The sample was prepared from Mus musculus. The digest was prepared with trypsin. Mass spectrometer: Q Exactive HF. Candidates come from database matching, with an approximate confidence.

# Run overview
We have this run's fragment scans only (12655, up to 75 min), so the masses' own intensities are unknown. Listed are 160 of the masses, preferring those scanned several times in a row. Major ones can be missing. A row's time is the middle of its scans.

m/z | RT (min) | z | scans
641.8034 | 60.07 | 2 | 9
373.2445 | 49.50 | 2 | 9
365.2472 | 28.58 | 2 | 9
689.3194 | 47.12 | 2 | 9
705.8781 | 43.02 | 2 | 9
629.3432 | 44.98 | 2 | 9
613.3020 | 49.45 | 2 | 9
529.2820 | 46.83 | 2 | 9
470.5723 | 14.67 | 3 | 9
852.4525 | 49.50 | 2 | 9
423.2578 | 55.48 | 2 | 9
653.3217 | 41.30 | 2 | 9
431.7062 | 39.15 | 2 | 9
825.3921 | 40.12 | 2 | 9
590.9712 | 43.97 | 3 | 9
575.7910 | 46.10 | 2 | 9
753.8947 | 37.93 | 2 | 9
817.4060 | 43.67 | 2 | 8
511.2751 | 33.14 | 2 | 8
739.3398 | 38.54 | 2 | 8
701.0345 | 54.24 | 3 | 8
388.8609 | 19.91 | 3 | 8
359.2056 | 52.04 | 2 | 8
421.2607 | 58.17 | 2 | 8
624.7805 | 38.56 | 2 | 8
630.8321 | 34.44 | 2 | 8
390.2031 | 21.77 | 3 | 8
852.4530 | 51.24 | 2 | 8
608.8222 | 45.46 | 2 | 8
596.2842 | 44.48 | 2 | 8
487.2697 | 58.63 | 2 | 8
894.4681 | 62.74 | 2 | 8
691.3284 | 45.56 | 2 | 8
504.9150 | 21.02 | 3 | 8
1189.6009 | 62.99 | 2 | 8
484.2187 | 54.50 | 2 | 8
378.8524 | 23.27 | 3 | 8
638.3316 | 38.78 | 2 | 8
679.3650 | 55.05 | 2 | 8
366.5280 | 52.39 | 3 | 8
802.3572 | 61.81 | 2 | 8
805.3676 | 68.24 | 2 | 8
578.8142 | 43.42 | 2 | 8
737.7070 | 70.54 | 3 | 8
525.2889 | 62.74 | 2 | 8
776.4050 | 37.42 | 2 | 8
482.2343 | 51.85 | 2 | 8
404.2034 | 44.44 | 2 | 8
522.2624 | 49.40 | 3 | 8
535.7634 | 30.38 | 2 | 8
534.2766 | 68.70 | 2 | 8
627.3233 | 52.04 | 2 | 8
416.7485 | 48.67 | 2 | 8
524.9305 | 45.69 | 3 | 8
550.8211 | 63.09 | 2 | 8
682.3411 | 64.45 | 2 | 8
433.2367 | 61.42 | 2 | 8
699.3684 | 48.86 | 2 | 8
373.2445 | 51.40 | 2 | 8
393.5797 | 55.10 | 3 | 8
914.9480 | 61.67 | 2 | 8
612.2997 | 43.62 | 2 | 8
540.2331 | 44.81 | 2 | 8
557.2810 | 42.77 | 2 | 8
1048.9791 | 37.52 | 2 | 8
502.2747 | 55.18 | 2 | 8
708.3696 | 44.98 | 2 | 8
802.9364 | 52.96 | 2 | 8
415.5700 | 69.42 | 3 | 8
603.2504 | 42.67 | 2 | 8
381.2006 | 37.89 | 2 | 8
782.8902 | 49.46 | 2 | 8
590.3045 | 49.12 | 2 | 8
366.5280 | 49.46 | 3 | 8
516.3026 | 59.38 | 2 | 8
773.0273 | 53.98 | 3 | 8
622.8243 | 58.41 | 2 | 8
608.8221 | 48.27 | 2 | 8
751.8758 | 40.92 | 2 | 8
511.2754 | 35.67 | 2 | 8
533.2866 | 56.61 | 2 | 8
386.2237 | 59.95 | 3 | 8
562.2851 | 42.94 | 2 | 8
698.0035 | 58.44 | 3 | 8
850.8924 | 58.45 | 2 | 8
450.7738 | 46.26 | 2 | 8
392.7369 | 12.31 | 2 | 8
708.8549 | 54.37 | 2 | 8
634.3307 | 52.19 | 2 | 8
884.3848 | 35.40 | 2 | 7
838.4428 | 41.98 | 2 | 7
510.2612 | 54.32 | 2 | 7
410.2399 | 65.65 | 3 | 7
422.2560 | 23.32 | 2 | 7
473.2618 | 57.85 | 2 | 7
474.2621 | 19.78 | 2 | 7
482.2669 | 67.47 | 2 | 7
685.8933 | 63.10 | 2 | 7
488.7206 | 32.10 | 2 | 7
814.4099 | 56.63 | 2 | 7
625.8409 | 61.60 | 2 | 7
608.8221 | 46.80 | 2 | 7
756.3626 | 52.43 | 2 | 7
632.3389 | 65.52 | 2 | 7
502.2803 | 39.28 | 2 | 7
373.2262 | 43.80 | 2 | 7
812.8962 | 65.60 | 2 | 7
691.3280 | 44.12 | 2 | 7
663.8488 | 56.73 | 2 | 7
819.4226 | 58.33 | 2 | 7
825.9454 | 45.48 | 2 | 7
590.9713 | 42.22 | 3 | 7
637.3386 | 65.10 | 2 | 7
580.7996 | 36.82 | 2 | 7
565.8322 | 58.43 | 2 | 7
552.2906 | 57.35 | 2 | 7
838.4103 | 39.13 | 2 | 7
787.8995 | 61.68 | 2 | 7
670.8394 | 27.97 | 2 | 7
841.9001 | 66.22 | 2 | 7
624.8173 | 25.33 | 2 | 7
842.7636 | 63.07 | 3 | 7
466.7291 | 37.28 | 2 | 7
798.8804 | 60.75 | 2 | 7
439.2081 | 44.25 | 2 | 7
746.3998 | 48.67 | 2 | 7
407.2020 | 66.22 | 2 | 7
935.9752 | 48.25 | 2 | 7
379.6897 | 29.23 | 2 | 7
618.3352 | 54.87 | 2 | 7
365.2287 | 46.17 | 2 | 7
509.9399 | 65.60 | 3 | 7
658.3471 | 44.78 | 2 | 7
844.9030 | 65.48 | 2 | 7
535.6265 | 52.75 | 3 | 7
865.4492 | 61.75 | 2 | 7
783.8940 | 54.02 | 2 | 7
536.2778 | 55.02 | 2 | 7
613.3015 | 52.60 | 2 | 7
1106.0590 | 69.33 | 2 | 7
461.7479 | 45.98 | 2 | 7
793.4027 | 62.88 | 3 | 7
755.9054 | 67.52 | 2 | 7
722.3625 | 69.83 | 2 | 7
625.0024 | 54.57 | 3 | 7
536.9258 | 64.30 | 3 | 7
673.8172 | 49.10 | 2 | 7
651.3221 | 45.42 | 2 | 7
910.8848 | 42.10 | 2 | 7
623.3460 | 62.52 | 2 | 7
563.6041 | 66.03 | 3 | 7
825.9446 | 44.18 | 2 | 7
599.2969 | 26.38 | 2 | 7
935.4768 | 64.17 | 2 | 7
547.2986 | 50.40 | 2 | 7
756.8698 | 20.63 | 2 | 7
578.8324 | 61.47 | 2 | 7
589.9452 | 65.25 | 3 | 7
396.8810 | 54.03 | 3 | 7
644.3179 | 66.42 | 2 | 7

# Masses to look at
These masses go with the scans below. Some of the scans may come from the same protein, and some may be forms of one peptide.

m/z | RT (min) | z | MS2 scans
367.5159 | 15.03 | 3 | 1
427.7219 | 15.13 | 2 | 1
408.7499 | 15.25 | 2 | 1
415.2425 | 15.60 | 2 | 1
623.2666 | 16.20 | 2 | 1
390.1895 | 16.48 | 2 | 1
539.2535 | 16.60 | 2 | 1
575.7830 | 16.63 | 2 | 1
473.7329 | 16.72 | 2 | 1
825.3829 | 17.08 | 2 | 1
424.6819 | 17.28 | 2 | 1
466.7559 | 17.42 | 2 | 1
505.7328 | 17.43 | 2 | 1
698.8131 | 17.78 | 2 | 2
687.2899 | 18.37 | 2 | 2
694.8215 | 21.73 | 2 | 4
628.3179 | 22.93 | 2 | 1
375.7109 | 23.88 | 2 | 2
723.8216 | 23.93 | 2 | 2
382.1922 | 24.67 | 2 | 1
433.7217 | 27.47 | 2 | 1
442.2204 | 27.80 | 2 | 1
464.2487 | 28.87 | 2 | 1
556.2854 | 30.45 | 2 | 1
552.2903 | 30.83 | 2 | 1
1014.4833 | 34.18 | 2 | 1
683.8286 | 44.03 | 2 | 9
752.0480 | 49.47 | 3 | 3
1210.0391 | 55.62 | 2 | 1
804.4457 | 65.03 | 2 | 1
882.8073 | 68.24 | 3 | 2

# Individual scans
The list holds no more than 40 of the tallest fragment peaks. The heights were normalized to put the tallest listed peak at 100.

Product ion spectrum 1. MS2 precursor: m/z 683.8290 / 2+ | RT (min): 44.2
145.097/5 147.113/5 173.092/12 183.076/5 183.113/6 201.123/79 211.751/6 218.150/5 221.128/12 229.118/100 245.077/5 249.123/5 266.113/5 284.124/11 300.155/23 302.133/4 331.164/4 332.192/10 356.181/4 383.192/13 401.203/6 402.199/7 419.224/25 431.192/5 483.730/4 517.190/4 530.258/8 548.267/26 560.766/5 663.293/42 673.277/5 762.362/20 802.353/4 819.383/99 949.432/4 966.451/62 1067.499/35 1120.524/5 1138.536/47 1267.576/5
Ion assignments: none
Assignment: unknown

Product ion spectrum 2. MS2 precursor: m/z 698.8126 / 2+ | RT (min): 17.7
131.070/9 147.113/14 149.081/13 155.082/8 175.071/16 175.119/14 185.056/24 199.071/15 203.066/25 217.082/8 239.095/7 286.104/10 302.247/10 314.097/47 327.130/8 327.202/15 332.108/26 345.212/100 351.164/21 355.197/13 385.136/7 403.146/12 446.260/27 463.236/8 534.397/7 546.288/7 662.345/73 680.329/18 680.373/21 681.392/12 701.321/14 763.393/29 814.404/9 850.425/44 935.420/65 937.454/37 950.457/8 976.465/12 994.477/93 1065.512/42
Ion assignments: 994.477 = y10+, 662.345 = y6+, 314.097 = b3-H2O+, 850.425 = y8+, 1065.512 = y11+, 937.454 = y9+, 763.393 = y7+, 332.108 = b3+, 203.066 = b2+, 185.056 = b2-H2O+, 175.071 = a2+, 199.071 = int(SE-H2O), 175.119 = y1+, 403.146 = b4+, 976.465 = y10-H2O+, 217.082 = int(SE), 385.136 = b4-H2O+
Assignment: DSEAGSSTPTTSTR (very strong)

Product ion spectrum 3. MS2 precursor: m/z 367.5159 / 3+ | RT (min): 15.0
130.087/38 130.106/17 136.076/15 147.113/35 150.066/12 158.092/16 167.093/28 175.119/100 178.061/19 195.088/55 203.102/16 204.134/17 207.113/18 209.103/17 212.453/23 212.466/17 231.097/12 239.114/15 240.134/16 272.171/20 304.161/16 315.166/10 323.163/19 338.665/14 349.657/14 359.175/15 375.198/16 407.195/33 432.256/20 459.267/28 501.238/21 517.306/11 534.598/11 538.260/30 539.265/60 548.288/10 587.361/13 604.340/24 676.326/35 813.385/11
Ion assignments: 175.119 = y1+, 676.326 = y5+, 407.195 = y6++, 501.238 = y8++, 432.256 = y3+, 304.161 = y2+, 158.092 = y1-NH3+, 338.665 = y5++, 813.385 = y6+
Assignment: VSTHEDKER (very strong)

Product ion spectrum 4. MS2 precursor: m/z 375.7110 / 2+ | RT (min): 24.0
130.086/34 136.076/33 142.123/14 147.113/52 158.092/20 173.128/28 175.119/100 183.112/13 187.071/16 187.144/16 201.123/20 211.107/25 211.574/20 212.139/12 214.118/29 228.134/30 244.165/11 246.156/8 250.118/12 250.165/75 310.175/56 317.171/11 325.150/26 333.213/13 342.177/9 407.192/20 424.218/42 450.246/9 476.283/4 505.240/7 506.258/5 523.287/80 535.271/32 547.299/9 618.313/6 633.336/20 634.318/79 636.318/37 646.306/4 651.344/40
Ion assignments: none
Assignment: unidentified

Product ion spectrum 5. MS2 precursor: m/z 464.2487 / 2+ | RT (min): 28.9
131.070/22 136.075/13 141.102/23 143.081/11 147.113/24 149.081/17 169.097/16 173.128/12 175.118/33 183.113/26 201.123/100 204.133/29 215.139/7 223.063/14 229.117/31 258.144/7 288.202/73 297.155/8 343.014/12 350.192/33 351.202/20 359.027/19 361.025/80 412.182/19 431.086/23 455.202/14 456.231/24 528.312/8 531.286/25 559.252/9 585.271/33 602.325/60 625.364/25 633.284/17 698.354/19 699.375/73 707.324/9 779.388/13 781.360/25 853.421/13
Ion assignments: 201.123 = a2+, 288.202 = y2+, 699.375 = y6+, 602.325 = y5+, 175.118 = y1+, 350.192 = y6++, 229.117 = b2+, 531.286 = y4+, 141.102 = int(PA-CO), 412.182 = int(PAQD), 169.097 = int(PA), 297.155 = int(PAQ)
Assignment: EVPAQDLR (very strong)

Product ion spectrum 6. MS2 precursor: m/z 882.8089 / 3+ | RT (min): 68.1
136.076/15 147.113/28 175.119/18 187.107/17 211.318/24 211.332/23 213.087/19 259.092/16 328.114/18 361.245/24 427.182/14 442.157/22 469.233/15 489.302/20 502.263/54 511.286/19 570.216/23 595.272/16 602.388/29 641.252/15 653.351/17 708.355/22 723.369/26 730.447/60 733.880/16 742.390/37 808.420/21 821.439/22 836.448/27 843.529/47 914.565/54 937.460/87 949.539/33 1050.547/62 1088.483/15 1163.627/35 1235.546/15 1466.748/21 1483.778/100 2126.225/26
Ion assignments: 1483.778 = y13+, 937.460 = b9+, 1050.547 = b10+, 730.447 = y6+, 914.565 = y8+, 843.529 = y7+, 742.390 = y13++, 1163.627 = b11+, 602.388 = y5+, 147.113 = y1+, 361.245 = y3+, 570.216 = int(PDDNQ), 442.157 = int(PDDN), 808.420 = b8+, 1466.748 = y13-NH3+, 489.302 = y4+, 213.087 = int(PD), 511.286 = b5+, 328.114 = int(PDD), 653.351 = int(PAEELL), 187.107 = a2+, 733.880 = y13-NH3++, 259.092 = int(EE), 595.272 = int(PAPAEE), 469.233 = b9++, 641.252 = int(PDDNQA), 427.182 = int(PAEE)
Assignment: DVKPAPAEELLPDDNQAIQLQTLK (very strong)

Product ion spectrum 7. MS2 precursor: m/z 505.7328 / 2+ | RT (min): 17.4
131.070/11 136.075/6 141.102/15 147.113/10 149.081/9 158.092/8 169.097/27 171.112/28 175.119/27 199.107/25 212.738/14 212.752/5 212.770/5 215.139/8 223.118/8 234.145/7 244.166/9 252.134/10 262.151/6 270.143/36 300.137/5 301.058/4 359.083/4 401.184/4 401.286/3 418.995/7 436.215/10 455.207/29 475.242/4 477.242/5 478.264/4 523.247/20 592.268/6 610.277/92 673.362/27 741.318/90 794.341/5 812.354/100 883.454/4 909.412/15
Ion assignments: 812.354 = y8+, 610.277 = y6+, 741.318 = y7+, 270.143 = b3+, 455.207 = y9++, 171.112 = a2+, 169.097 = int(PA), 175.119 = y1+, 199.107 = b2+, 523.247 = y5+, 909.412 = y9+, 141.102 = int(PA-CO), 252.134 = b3-H2O+, 436.215 = y4+, 158.092 = y1-NH3+, 262.151 = y2+, 592.268 = y6-H2O+, 794.341 = y8-H2O+, 300.137 = int(PAM), 401.184 = b4+
Assignment: TPAMSSSSSR (very strong)

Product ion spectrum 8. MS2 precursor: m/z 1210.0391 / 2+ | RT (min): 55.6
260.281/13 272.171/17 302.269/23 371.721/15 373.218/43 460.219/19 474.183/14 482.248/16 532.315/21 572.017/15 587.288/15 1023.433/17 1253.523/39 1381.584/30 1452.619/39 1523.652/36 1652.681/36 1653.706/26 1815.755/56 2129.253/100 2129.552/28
Ion assignments: 1815.755 = y15+, 373.218 = y3+, 1452.619 = y12+, 1253.523 = y10+, 1523.652 = y13+, 1381.584 = y11+, 1023.433 = y8+, 272.171 = y2+, 474.183 = int(TEQD)
Assignment: VGQGYVYEAAQTEQDEYDTPR (strong)

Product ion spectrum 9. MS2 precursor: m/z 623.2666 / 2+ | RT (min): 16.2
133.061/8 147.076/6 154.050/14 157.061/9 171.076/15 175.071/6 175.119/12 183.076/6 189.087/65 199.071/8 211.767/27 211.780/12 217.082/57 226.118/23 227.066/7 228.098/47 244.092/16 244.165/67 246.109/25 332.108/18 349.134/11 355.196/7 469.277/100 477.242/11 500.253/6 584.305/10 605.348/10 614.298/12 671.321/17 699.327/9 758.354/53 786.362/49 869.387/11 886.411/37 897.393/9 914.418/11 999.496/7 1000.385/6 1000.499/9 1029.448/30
Ion assignments: 469.277 = y4+, 244.165 = y2+, 189.087 = a2+, 217.082 = b2+, 786.362 = y7+, 1029.448 = y9+, 226.118 = int(PQ), 332.108 = b3+, 244.092 = int(DQ), 914.418 = y8+, 584.305 = y5+, 897.393 = y8-NH3+, 699.327 = y6+, 199.071 = b2-H2O+, 355.196 = y3-NH3+
Assignment: SEDQSDDPQPK (very strong)
Looks chimeric with: SSALQSGHSSQR/2 at m/z 622.80, with 175.071 = b2+, 175.119 = y1+, 246.109 = b3+, 477.242 = y4+, 614.298 = y5+, 671.321 = y6+, 758.354 = y7+, 886.411 = y8+, 999.496 = y9+

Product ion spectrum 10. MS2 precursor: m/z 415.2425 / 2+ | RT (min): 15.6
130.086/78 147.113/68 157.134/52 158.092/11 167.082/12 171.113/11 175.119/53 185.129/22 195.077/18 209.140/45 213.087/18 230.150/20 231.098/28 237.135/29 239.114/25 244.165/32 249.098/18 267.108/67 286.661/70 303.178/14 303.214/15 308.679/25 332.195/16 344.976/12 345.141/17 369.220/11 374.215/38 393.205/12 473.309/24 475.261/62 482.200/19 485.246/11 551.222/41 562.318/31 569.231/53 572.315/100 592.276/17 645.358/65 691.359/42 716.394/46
Ion assignments: 130.086 = y1-NH3+, 147.113 = y1+, 645.358 = y6+, 157.134 = a2+, 716.394 = y7+, 244.165 = y2+, 473.309 = y4+, 185.129 = b2+, 345.141 = int(AGDT)
Assignment: LAGDTKPK (very strong)
Looks chimeric with: HESGASIK/2 at m/z 414.71, with 267.108 = b2+, 482.200 = b5+, 562.318 = y6+, 569.231 = b6+, 691.359 = y7+

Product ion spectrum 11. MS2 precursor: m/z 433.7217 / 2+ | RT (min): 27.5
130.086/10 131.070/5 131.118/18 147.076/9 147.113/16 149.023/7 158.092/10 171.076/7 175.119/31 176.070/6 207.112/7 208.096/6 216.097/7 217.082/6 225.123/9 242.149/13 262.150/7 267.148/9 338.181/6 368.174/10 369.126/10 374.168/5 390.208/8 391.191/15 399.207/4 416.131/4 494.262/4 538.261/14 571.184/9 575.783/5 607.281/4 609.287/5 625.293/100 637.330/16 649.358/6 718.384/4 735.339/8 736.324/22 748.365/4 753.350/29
Ion assignments: 625.293 = y5+, 175.119 = y1+, 753.350 = y6+, 736.324 = y6-NH3+, 391.191 = y3+, 538.261 = y4+, 242.149 = b2+, 158.092 = y1-NH3+, 368.174 = y6-H2O++, 225.123 = b2-NH3+, 735.339 = y6-H2O+, 216.097 = int(QS), 217.082 = int(SE), 374.168 = y3-NH3+, 607.281 = y5-H2O+
Assignment: IQSFSER (very strong)

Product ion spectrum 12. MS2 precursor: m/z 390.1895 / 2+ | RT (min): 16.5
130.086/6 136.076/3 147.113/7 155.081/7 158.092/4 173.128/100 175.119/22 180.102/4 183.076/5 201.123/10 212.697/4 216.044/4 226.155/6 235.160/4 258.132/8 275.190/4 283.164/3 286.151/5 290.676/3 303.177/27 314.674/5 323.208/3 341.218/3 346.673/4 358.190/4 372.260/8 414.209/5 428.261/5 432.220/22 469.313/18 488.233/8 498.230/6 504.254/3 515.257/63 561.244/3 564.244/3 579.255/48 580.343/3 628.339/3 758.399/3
Ion assignments: 173.128 = a2+, 515.257 = y5-CH4SO+, 579.255 = y5+, 303.177 = y3+, 175.119 = y1+, 432.220 = y4+, 201.123 = b2+, 286.151 = y3-NH3+, 314.674 = y6-CH4SO++, 414.209 = y4-H2O+, 358.190 = precursor-CH4SO++, 346.673 = y6++, 158.092 = y1-NH3+, 628.339 = y6-CH4SO+, 561.244 = y5-H2O+
Assignment: SLM[Oxidation]EAGR (weak) or SLM[Oxidation]AEGR (very weak)
Two adjacent residues could be the other way round.

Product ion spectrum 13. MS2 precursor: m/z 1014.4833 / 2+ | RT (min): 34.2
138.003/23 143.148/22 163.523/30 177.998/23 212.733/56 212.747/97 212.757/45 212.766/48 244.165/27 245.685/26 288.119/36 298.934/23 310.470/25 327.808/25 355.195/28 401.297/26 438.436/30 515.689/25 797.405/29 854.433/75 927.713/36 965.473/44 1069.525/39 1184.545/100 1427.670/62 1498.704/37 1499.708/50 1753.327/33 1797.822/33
Ion assignments: 1184.545 = y11+, 854.433 = y8+, 1427.670 = y14+, 1499.708 = y15+ isotope, 965.473 = y9-NH3+, 1069.525 = y10+, 1498.704 = y15+, 288.119 = int(AES), 797.405 = y7+, 355.195 = y3-H2O+, 244.165 = y2+
Assignment: LAESEAGSVDSQGPAQQEPK (strong)

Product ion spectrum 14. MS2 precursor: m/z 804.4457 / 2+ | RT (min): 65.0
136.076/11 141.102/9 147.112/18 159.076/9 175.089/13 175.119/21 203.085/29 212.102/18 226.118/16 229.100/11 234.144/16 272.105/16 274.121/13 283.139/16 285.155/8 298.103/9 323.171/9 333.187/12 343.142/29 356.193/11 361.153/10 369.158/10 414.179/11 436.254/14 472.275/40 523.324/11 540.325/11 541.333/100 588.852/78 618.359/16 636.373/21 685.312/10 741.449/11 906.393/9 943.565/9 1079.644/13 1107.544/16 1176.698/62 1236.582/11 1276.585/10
Ion assignments: 541.333 = y5+, 588.852 = y11++, 1176.698 = y11+, 343.142 = b4-H2O+, 203.085 = b2+, 636.373 = int(PPQISL), 147.112 = y1+, 234.144 = y2+, 226.118 = int(PQ), 436.254 = int(PPQI), 274.121 = b3+, 1079.644 = y10+, 175.089 = a2+, 741.449 = y7+, 540.325 = y10++, 414.179 = b5-H2O+, 523.324 = y5-H2O+, 361.153 = b4+, 323.171 = int(PPQ), 159.076 = int(AS)
Assignment: MAASAPPQISLPPLSK (very strong)
Looks chimeric with: SEREFQEQLESAR/2 at m/z 804.88, with 175.119 = y1+, 333.187 = y3+, 906.393 = b7+, 1107.544 = y9+, 1236.582 = y10+, 1276.585 = b10+

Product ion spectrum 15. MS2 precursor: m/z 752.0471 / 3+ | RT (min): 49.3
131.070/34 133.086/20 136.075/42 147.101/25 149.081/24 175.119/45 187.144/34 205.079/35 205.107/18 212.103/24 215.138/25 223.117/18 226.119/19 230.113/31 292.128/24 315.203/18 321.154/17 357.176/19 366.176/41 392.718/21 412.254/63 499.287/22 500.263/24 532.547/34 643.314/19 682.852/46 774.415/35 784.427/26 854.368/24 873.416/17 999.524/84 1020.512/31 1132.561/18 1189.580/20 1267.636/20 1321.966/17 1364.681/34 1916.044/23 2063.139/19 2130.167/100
Ion assignments: 999.524 = y9+, 412.254 = y4+, 682.852 = y13++, 136.075 = imm(Y), 366.176 = int(PGPN), 774.415 = y7+, 1364.681 = y13+, 230.113 = b2+, 212.103 = b2-H2O+, 500.263 = y9++, 499.287 = y5+, 1267.636 = y12+, 226.119 = int(APG), 315.203 = y3+, 873.416 = b8-NH3+
Assignment: TQQGLYQAPGPNPQFQSPPAK (strong)

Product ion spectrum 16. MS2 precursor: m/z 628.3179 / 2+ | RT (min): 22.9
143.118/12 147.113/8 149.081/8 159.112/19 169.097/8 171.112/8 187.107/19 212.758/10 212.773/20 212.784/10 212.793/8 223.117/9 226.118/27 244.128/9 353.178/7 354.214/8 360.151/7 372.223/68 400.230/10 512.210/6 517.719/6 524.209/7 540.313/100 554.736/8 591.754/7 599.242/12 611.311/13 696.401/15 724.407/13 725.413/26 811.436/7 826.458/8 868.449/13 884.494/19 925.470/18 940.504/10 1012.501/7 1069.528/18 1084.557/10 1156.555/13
Ion assignments: 540.313 = y5+, 372.223 = y3+, 226.118 = b3-H2O+, 187.107 = b2+, 159.112 = a2+, 925.470 = y10+, 1069.528 = y12+, 696.401 = y7+, 1156.555 = y13+, 868.449 = y9+, 599.242 = b8-H2O+, 244.128 = b3+, 169.097 = b2-H2O+, 354.214 = y3-H2O+, 147.113 = y1+, 1012.501 = y11+, 811.436 = y8+
Assignment: VSGSGGDGVPAPQK (very strong)

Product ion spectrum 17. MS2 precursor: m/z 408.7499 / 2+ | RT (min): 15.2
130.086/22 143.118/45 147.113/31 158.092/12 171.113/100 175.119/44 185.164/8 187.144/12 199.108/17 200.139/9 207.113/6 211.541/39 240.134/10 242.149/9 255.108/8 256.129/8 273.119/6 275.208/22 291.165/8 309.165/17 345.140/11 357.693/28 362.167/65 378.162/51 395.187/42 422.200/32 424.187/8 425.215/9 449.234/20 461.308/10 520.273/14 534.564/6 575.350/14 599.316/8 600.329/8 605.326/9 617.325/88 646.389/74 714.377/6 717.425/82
Ion assignments: 171.113 = b2+, 717.425 = y7+, 646.389 = y6+, 143.118 = a2+, 147.113 = y1+, 275.208 = y2+, 130.086 = y1-NH3+, 575.350 = y5+, 461.308 = y4+, 242.149 = b3+, 425.215 = b5-H2O+, 255.108 = int(ANS-H2O), 273.119 = int(ANS)
Assignment: VAANSVKK (very strong)
Looks chimeric with: TPPASASGK/2 at m/z 408.22, with 199.108 = b2+, 291.165 = y3+, 449.234 = y5+, 520.273 = y6+, 617.325 = y7+, 714.377 = y8+

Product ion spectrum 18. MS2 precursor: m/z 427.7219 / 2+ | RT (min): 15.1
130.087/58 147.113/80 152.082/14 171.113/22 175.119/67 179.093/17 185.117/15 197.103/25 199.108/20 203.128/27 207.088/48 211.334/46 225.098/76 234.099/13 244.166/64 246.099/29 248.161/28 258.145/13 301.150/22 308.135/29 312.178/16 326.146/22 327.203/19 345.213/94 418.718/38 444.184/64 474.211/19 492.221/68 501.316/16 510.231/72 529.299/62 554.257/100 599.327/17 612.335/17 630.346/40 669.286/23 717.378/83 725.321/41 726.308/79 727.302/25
Ion assignments: 345.213 = y3+, 717.378 = y7+, 147.113 = y1+, 225.098 = b2+, 510.231 = b5+, 492.221 = b5-H2O+, 529.299 = y5+, 130.087 = y1-NH3+, 207.088 = b2-H2O+, 630.346 = y6+, 418.718 = precursor-H2O++, 308.135 = b3-H2O+, 248.161 = y2+, 197.103 = a2+, 171.113 = int(TP-CO), 326.146 = b3+, 199.108 = int(TP), 327.203 = y3-H2O+, 612.335 = y6-H2O+
Assignment: HSTPSPTK (very strong)

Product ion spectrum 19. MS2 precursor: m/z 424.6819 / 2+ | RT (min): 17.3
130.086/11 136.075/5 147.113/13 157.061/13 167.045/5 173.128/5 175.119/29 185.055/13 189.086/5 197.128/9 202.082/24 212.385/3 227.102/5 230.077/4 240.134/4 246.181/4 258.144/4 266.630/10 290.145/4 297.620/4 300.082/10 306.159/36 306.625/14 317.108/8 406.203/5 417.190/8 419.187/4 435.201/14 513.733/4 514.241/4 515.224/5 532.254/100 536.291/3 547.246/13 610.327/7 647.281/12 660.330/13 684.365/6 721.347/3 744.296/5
Ion assignments: 532.254 = y4+, 306.159 = y2+, 175.119 = y1+, 202.082 = b2+, 435.201 = y3+, 185.055 = b2-NH3+, 647.281 = y5+, 300.082 = b3-NH3+, 266.630 = y4++, 417.190 = y3-H2O+, 317.108 = b3+, 744.296 = y6-NH3+, 227.102 = int(PE), 515.224 = y4-NH3+, 230.077 = int(ND), 514.241 = y4-H2O+
Assignment: SNDPEMR (very strong)

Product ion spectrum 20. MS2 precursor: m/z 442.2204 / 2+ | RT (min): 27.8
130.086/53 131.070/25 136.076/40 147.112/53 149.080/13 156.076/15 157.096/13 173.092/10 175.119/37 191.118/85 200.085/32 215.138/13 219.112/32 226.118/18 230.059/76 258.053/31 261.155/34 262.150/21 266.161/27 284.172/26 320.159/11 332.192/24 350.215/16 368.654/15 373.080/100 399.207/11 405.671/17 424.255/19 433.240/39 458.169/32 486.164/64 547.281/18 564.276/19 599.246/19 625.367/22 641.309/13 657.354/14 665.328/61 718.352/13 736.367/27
Ion assignments: 191.118 = a2+, 665.328 = y6+, 130.086 = y1-NH3+, 147.112 = y1+, 433.240 = y4+, 261.155 = y2+, 219.112 = b2+, 736.367 = y7+, 332.192 = y3+, 564.276 = y5+, 718.352 = y7-H2O+, 320.159 = b3+
Assignment: FATMTANK (very strong)

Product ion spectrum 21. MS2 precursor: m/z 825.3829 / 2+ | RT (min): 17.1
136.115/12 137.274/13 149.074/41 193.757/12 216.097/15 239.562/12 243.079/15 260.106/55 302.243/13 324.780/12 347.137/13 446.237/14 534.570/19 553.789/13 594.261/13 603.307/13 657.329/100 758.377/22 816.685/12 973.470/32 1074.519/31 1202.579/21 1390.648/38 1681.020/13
Ion assignments: 657.329 = y6+, 260.106 = b2+, 1390.648 = y13+, 973.470 = y9+, 1074.519 = y10+, 758.377 = y7+, 1202.579 = y11+, 243.079 = b2-NH3+, 216.097 = int(QS), 446.237 = y4+, 347.137 = b3+
Assignment: MQSTQTTNTPNNANK (very strong)

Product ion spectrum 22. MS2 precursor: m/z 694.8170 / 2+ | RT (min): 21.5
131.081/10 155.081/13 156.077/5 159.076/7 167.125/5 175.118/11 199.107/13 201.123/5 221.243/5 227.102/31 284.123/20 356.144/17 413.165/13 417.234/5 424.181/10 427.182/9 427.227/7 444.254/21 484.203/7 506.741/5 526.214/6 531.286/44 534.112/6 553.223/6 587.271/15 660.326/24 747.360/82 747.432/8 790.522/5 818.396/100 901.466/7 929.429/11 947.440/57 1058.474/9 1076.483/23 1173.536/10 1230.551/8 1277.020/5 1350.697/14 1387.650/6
Ion assignments: 818.396 = y8+, 747.360 = y7+, 947.440 = y9+, 531.286 = y5+, 227.102 = int(PE), 660.326 = y6+, 1076.483 = y10+, 444.254 = y4+, 284.123 = int(GPE), 356.144 = int(PEE), 587.271 = y11++, 413.165 = int(GPEE), 199.107 = int(PT), 155.081 = int(GP), 175.118 = y1+, 929.429 = y9-H2O+, 424.181 = b5-H2O+, 1173.536 = y11+, 131.081 = a2+, 1058.474 = y10-H2O+, 427.182 = int(PEEA), 1230.551 = y12+, 159.076 = b2+, 427.227 = y4-NH3+, 553.223 = b6-H2O+
Assignment: SAGPEEASESPTAR (very strong)

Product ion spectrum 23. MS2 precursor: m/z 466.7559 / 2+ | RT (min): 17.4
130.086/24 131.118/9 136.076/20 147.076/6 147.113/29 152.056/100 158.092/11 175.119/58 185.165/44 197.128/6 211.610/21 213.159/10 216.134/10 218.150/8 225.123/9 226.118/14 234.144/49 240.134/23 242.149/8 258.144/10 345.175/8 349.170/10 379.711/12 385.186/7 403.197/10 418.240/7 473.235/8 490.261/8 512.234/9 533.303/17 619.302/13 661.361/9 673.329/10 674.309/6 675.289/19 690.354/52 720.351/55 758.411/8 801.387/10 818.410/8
Ion assignments: 720.351 = y6+, 234.144 = y2+, 185.165 = a2+, 147.113 = y1+, 130.086 = y1-NH3+, 619.302 = y5+, 216.134 = y2-H2O+, 213.159 = b2+, 345.175 = y3-NH3+, 490.261 = y4+, 473.235 = y4-NH3+
Assignment: LVTEQQSK (very strong)

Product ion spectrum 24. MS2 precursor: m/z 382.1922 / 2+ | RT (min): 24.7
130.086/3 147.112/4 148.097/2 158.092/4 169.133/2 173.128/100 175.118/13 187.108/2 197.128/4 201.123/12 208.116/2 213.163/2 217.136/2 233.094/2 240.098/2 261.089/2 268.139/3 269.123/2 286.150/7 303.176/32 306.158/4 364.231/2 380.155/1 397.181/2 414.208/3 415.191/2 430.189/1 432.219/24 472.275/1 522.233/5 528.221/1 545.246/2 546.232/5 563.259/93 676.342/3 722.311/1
Ion assignments: 173.128 = a2+, 563.259 = y5+, 303.176 = y3+, 432.219 = y4+, 175.118 = y1+, 201.123 = b2+, 286.150 = y3-NH3+, 546.232 = y5-NH3+, 158.092 = y1-NH3+, 414.208 = y4-H2O+, 676.342 = y6+, 261.089 = int(ME), 233.094 = int(ME-CO), 415.191 = y4-NH3+, 545.246 = y5-H2O+
Assignment: SLMEAGR (weak) or SLMAEGR (very weak)
Two adjacent residues could be the other way round.

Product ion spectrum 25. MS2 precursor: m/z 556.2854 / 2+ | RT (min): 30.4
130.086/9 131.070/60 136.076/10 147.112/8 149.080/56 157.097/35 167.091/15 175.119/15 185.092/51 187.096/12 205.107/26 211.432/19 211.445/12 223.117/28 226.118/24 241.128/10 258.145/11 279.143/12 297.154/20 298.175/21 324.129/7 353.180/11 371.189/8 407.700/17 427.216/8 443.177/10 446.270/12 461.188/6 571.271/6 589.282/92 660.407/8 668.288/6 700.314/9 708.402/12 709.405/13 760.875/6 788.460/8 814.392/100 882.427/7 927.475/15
Ion assignments: 814.392 = y7+, 589.282 = y5+, 185.092 = b2+, 157.097 = a2+, 226.118 = int(PQ), 298.175 = b3+, 407.700 = y7++, 927.475 = y8+, 258.145 = y2-H2O+, 443.177 = int(PSEE), 700.314 = y6-NH3+, 130.086 = y1-NH3+, 147.112 = y1+, 571.271 = y5-H2O+, 668.288 = int(PQPSEE)
Assignment: SPLPQPSEEK (strong)

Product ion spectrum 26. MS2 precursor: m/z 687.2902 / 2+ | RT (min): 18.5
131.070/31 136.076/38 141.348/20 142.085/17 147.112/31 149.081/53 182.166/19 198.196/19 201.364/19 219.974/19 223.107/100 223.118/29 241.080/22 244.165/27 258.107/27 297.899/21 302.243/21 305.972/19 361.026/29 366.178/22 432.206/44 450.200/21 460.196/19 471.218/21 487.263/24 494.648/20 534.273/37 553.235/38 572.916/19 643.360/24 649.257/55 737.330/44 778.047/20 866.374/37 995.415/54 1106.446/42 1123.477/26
Ion assignments: 223.107 = a2+, 995.415 = y9+, 737.330 = y7+, 1106.446 = y10-NH3+, 136.076 = imm(Y), 553.235 = y10-H2O++, 866.374 = y8+, 147.112 = y1+, 1123.477 = y10+
Assignment: SYQEEEADSTSK (strong)

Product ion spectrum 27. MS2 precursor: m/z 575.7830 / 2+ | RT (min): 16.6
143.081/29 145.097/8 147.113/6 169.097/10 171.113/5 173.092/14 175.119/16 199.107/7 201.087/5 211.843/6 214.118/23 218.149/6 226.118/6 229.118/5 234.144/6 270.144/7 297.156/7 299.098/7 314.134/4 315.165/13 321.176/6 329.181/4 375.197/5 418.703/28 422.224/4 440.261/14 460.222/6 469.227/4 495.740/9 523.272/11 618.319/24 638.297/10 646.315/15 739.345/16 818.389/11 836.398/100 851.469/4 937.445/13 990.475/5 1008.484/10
Ion assignments: 836.398 = y8+, 143.081 = b2+, 418.703 = y8++, 214.118 = b3+, 739.345 = y7+, 173.092 = int(AT), 937.445 = y9+, 315.165 = b4+, 523.272 = y5+, 818.389 = y8-H2O+, 638.297 = y6+, 1008.484 = y10+, 495.740 = y10-H2O++, 145.097 = int(AT-CO), 199.107 = int(TP), 297.156 = b4-H2O+, 270.144 = int(ATP), 321.176 = y3+, 460.222 = y9-H2O++, 234.144 = y2+, 147.113 = y1+, 990.475 = y10-H2O+, 171.113 = int(TP-CO), 422.224 = y4+, 469.227 = y9++, 314.134 = int(PTD)
Assignment: AAATPTDTTSSK (very strong)

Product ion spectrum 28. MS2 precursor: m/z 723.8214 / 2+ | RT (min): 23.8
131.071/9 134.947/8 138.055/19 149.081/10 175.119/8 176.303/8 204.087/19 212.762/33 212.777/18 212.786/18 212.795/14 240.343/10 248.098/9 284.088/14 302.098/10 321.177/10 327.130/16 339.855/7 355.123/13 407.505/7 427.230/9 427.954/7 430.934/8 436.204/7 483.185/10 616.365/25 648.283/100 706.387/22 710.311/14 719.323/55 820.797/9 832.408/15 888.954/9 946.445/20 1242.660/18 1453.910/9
Ion assignments: 648.283 = y6+, 719.323 = y7+, 946.445 = y9+, 832.408 = y8+, 710.311 = b7-H2O+, 284.088 = b3-H2O+, 355.123 = b4-H2O+, 302.098 = b3+, 321.177 = y3+, 483.185 = b5-H2O+, 427.230 = int(AQNL), 436.204 = y4+
Assignment: EGDAQNLAPDDSSK (very strong)

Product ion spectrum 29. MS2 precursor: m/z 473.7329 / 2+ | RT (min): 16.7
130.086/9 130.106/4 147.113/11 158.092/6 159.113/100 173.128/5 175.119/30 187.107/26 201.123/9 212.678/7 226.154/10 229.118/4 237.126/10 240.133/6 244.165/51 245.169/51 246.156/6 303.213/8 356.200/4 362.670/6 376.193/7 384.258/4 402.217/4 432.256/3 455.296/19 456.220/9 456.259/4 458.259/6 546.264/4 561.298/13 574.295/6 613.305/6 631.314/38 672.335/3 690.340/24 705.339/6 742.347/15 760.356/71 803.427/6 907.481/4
Ion assignments: 159.113 = a2+, 760.356 = y7+, 631.314 = y6+, 175.119 = y1+, 187.107 = b2+, 742.347 = y7-H2O+, 237.126 = y4++, 201.123 = int(VE-CO), 456.220 = y4-NH3+, 376.193 = y3+, 158.092 = y1-NH3+, 613.305 = y6-H2O+, 574.295 = y5+, 229.118 = int(VE)
Assignment: SVEGTPSNR (very strong)

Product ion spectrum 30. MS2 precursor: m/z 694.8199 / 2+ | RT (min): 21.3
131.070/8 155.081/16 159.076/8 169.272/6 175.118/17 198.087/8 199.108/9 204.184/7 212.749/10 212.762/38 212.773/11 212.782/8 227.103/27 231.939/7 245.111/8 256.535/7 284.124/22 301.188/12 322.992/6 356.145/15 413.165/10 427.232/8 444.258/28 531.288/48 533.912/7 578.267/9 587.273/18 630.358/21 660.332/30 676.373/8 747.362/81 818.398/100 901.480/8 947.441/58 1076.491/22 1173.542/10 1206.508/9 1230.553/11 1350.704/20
Same precursor as scan 22 and at about the same time. Shared peaks include that scan's y6+, y7+, y8+, y9+, y10+, y11+, y11++ and y12+.
Ion assignments: 818.398 = y8+, 747.362 = y7+, 947.441 = y9+, 531.288 = y5+, 660.332 = y6+, 444.258 = y4+, 227.103 = int(PE), 1076.491 = y10+, 284.124 = int(GPE), 587.273 = y11++, 175.118 = y1+, 155.081 = int(GP), 356.145 = int(PEE), 1230.553 = y12+, 413.165 = int(GPEE), 1173.542 = y11+, 199.108 = int(PT), 578.267 = y11-H2O++, 159.076 = b2+, 427.232 = y4-NH3+, 198.087 = b3-H2O+
Assignment: SAGPEEASESPTAR (very strong)

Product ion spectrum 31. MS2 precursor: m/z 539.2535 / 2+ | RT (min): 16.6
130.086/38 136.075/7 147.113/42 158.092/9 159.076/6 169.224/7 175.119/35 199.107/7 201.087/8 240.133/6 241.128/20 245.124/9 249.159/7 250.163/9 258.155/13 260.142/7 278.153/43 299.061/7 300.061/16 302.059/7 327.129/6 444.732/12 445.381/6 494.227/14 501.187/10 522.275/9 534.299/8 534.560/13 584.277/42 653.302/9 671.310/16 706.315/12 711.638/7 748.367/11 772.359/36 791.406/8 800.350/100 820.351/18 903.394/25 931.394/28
Ion assignments: 800.350 = b7+, 278.153 = y2+, 147.113 = y1+, 584.277 = b5+, 130.086 = y1-NH3+, 772.359 = a7+, 931.394 = b8+, 903.394 = a8+, 241.128 = b2-NH3+, 820.351 = y7+, 671.310 = b6+, 494.227 = y4+, 258.155 = b2+, 653.302 = b6-H2O+, 260.142 = y2-H2O+, 327.129 = int(PND)
Assignment: TRPNDSEMK (very strong)

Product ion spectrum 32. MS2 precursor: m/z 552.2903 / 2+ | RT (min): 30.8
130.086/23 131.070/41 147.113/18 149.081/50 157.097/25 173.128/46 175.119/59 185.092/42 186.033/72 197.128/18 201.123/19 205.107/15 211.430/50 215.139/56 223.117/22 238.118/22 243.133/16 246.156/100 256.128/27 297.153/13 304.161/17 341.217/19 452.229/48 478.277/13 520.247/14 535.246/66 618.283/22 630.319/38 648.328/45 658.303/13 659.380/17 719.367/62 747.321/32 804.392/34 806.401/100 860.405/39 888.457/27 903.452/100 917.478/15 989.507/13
Ion assignments: 806.401 = y8+, 246.156 = y2+, 903.452 = y9+, 535.246 = y5+, 719.367 = y7+, 175.119 = y1+, 452.229 = y9++, 173.128 = a2+, 648.328 = y6+, 185.092 = int(PS), 630.319 = y6-H2O+, 256.128 = int(PSA), 157.097 = int(PS-CO), 238.118 = int(PSA-H2O), 201.123 = b2+
Assignment: VTPSALSSDAR (very strong)

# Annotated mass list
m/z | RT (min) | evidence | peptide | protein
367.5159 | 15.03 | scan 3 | VSTHEDKER | Cwf19l2
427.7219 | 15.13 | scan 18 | HSTPSPTK | Ranbp2
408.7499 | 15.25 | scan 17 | VAANSVKK | Mybbp1a
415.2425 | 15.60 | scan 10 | LAGDTKPK | Bcorl1
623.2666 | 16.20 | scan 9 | SEDQSDDPQPK | Bcorl1
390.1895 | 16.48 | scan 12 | SLM[Oxidation]EAGR (only a guess) | -
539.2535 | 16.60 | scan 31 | TRPNDSEMK | Mybbp1a
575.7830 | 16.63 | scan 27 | AAATPTDTTSSK | Rreb1
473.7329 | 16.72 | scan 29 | SVEGTPSNR | Chaf1b
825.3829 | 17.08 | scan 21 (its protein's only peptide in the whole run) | MQSTQTTNTPNNANK | Tent4b (rests on one peptide)
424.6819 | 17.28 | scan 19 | SNDPEMR | Tfe3
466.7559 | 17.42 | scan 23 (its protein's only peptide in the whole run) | LVTEQQSK | Kmt2d (rests on one peptide)
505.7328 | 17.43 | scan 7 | TPAMSSSSSR | Tfe3
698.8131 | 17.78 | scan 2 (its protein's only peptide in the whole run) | DSEAGSSTPTTSTR | Smarca4 (rests on one peptide)
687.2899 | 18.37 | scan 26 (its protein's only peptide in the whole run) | SYQEEEADSTSK | Rad9a (rests on one peptide)
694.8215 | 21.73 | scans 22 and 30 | SAGPEEASESPTAR | Bcorl1
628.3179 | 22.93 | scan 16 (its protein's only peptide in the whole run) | VSGSGGDGVPAPQK | Usp36 (rests on one peptide)
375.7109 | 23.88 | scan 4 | no label | -
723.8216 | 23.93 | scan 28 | EGDAQNLAPDDSSK | Chaf1b
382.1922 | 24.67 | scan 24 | SLMEAGR (only a guess) | -
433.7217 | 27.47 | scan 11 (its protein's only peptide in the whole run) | IQSFSER | Topors (rests on one peptide)
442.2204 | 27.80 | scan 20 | FATMTANK | Ranbp2
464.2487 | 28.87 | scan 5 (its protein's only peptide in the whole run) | EVPAQDLR | Cdc7 (rests on one peptide)
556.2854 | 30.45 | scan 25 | SPLPQPSEEK | Chaf1b
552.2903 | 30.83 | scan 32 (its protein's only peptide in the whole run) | VTPSALSSDAR | Arid2 (rests on one peptide)
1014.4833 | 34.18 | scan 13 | LAESEAGSVDSQGPAQQEPK | Rreb1
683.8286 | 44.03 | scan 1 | no label | -
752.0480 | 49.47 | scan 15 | TQQGLYQAPGPNPQFQSPPAK | Bcar1
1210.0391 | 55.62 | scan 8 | VGQGYVYEAAQTEQDEYDTPR | Bcar1
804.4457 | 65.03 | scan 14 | MAASAPPQISLPPLSK | Rreb1
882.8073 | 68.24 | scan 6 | DVKPAPAEELLPDDNQAIQLQTLK | Rreb1

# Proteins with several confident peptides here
- Scans 6, 13, 14 and 27: 4 peptides of Ras-responsive element-binding protein 1 (Rreb1, Q3UH06). These scans cover residues 372-395, 474-489, 1116-1127 and 1380-1399 of its 1700 residues.
- Scans 7 and 19: 2 peptides of Transcription factor E3 (Tfe3, Q64092). These scans cover residues 103-112 and 375-381 of its 572 residues.
- Scans 8 and 15: 2 peptides of Breast cancer anti-estrogen resistance protein 1 (Bcar1, Q61140). These scans cover residues 127-147 and 222-242 of its 874 residues.
- Scans 9, 10, 22 and 30: 3 peptides of BCL-6 corepressor-like protein 1 (Bcorl1, A2AQH4). These scans cover residues 88-98, 971-978 and 1465-1478 of its 1781 residues.
- Scans 17 and 31: 2 peptides of Myb-binding protein 1A (Mybbp1a, Q7TPV4). These scans cover residues 61-69 and 251-258 of its 1344 residues.
- Scans 18 and 20: 2 peptides of E3 SUMO-protein ligase RanBP2 (Ranbp2, Q9ERU9). These scans cover residues 777-784 and 1403-1410 of its 3053 residues.
- Scans 25, 28 and 29: 3 peptides of Chromatin assembly factor 1 subunit B (Chaf1b, Q9D0N7). These scans cover residues 422-430, 465-474 and 557-570 of its 572 residues.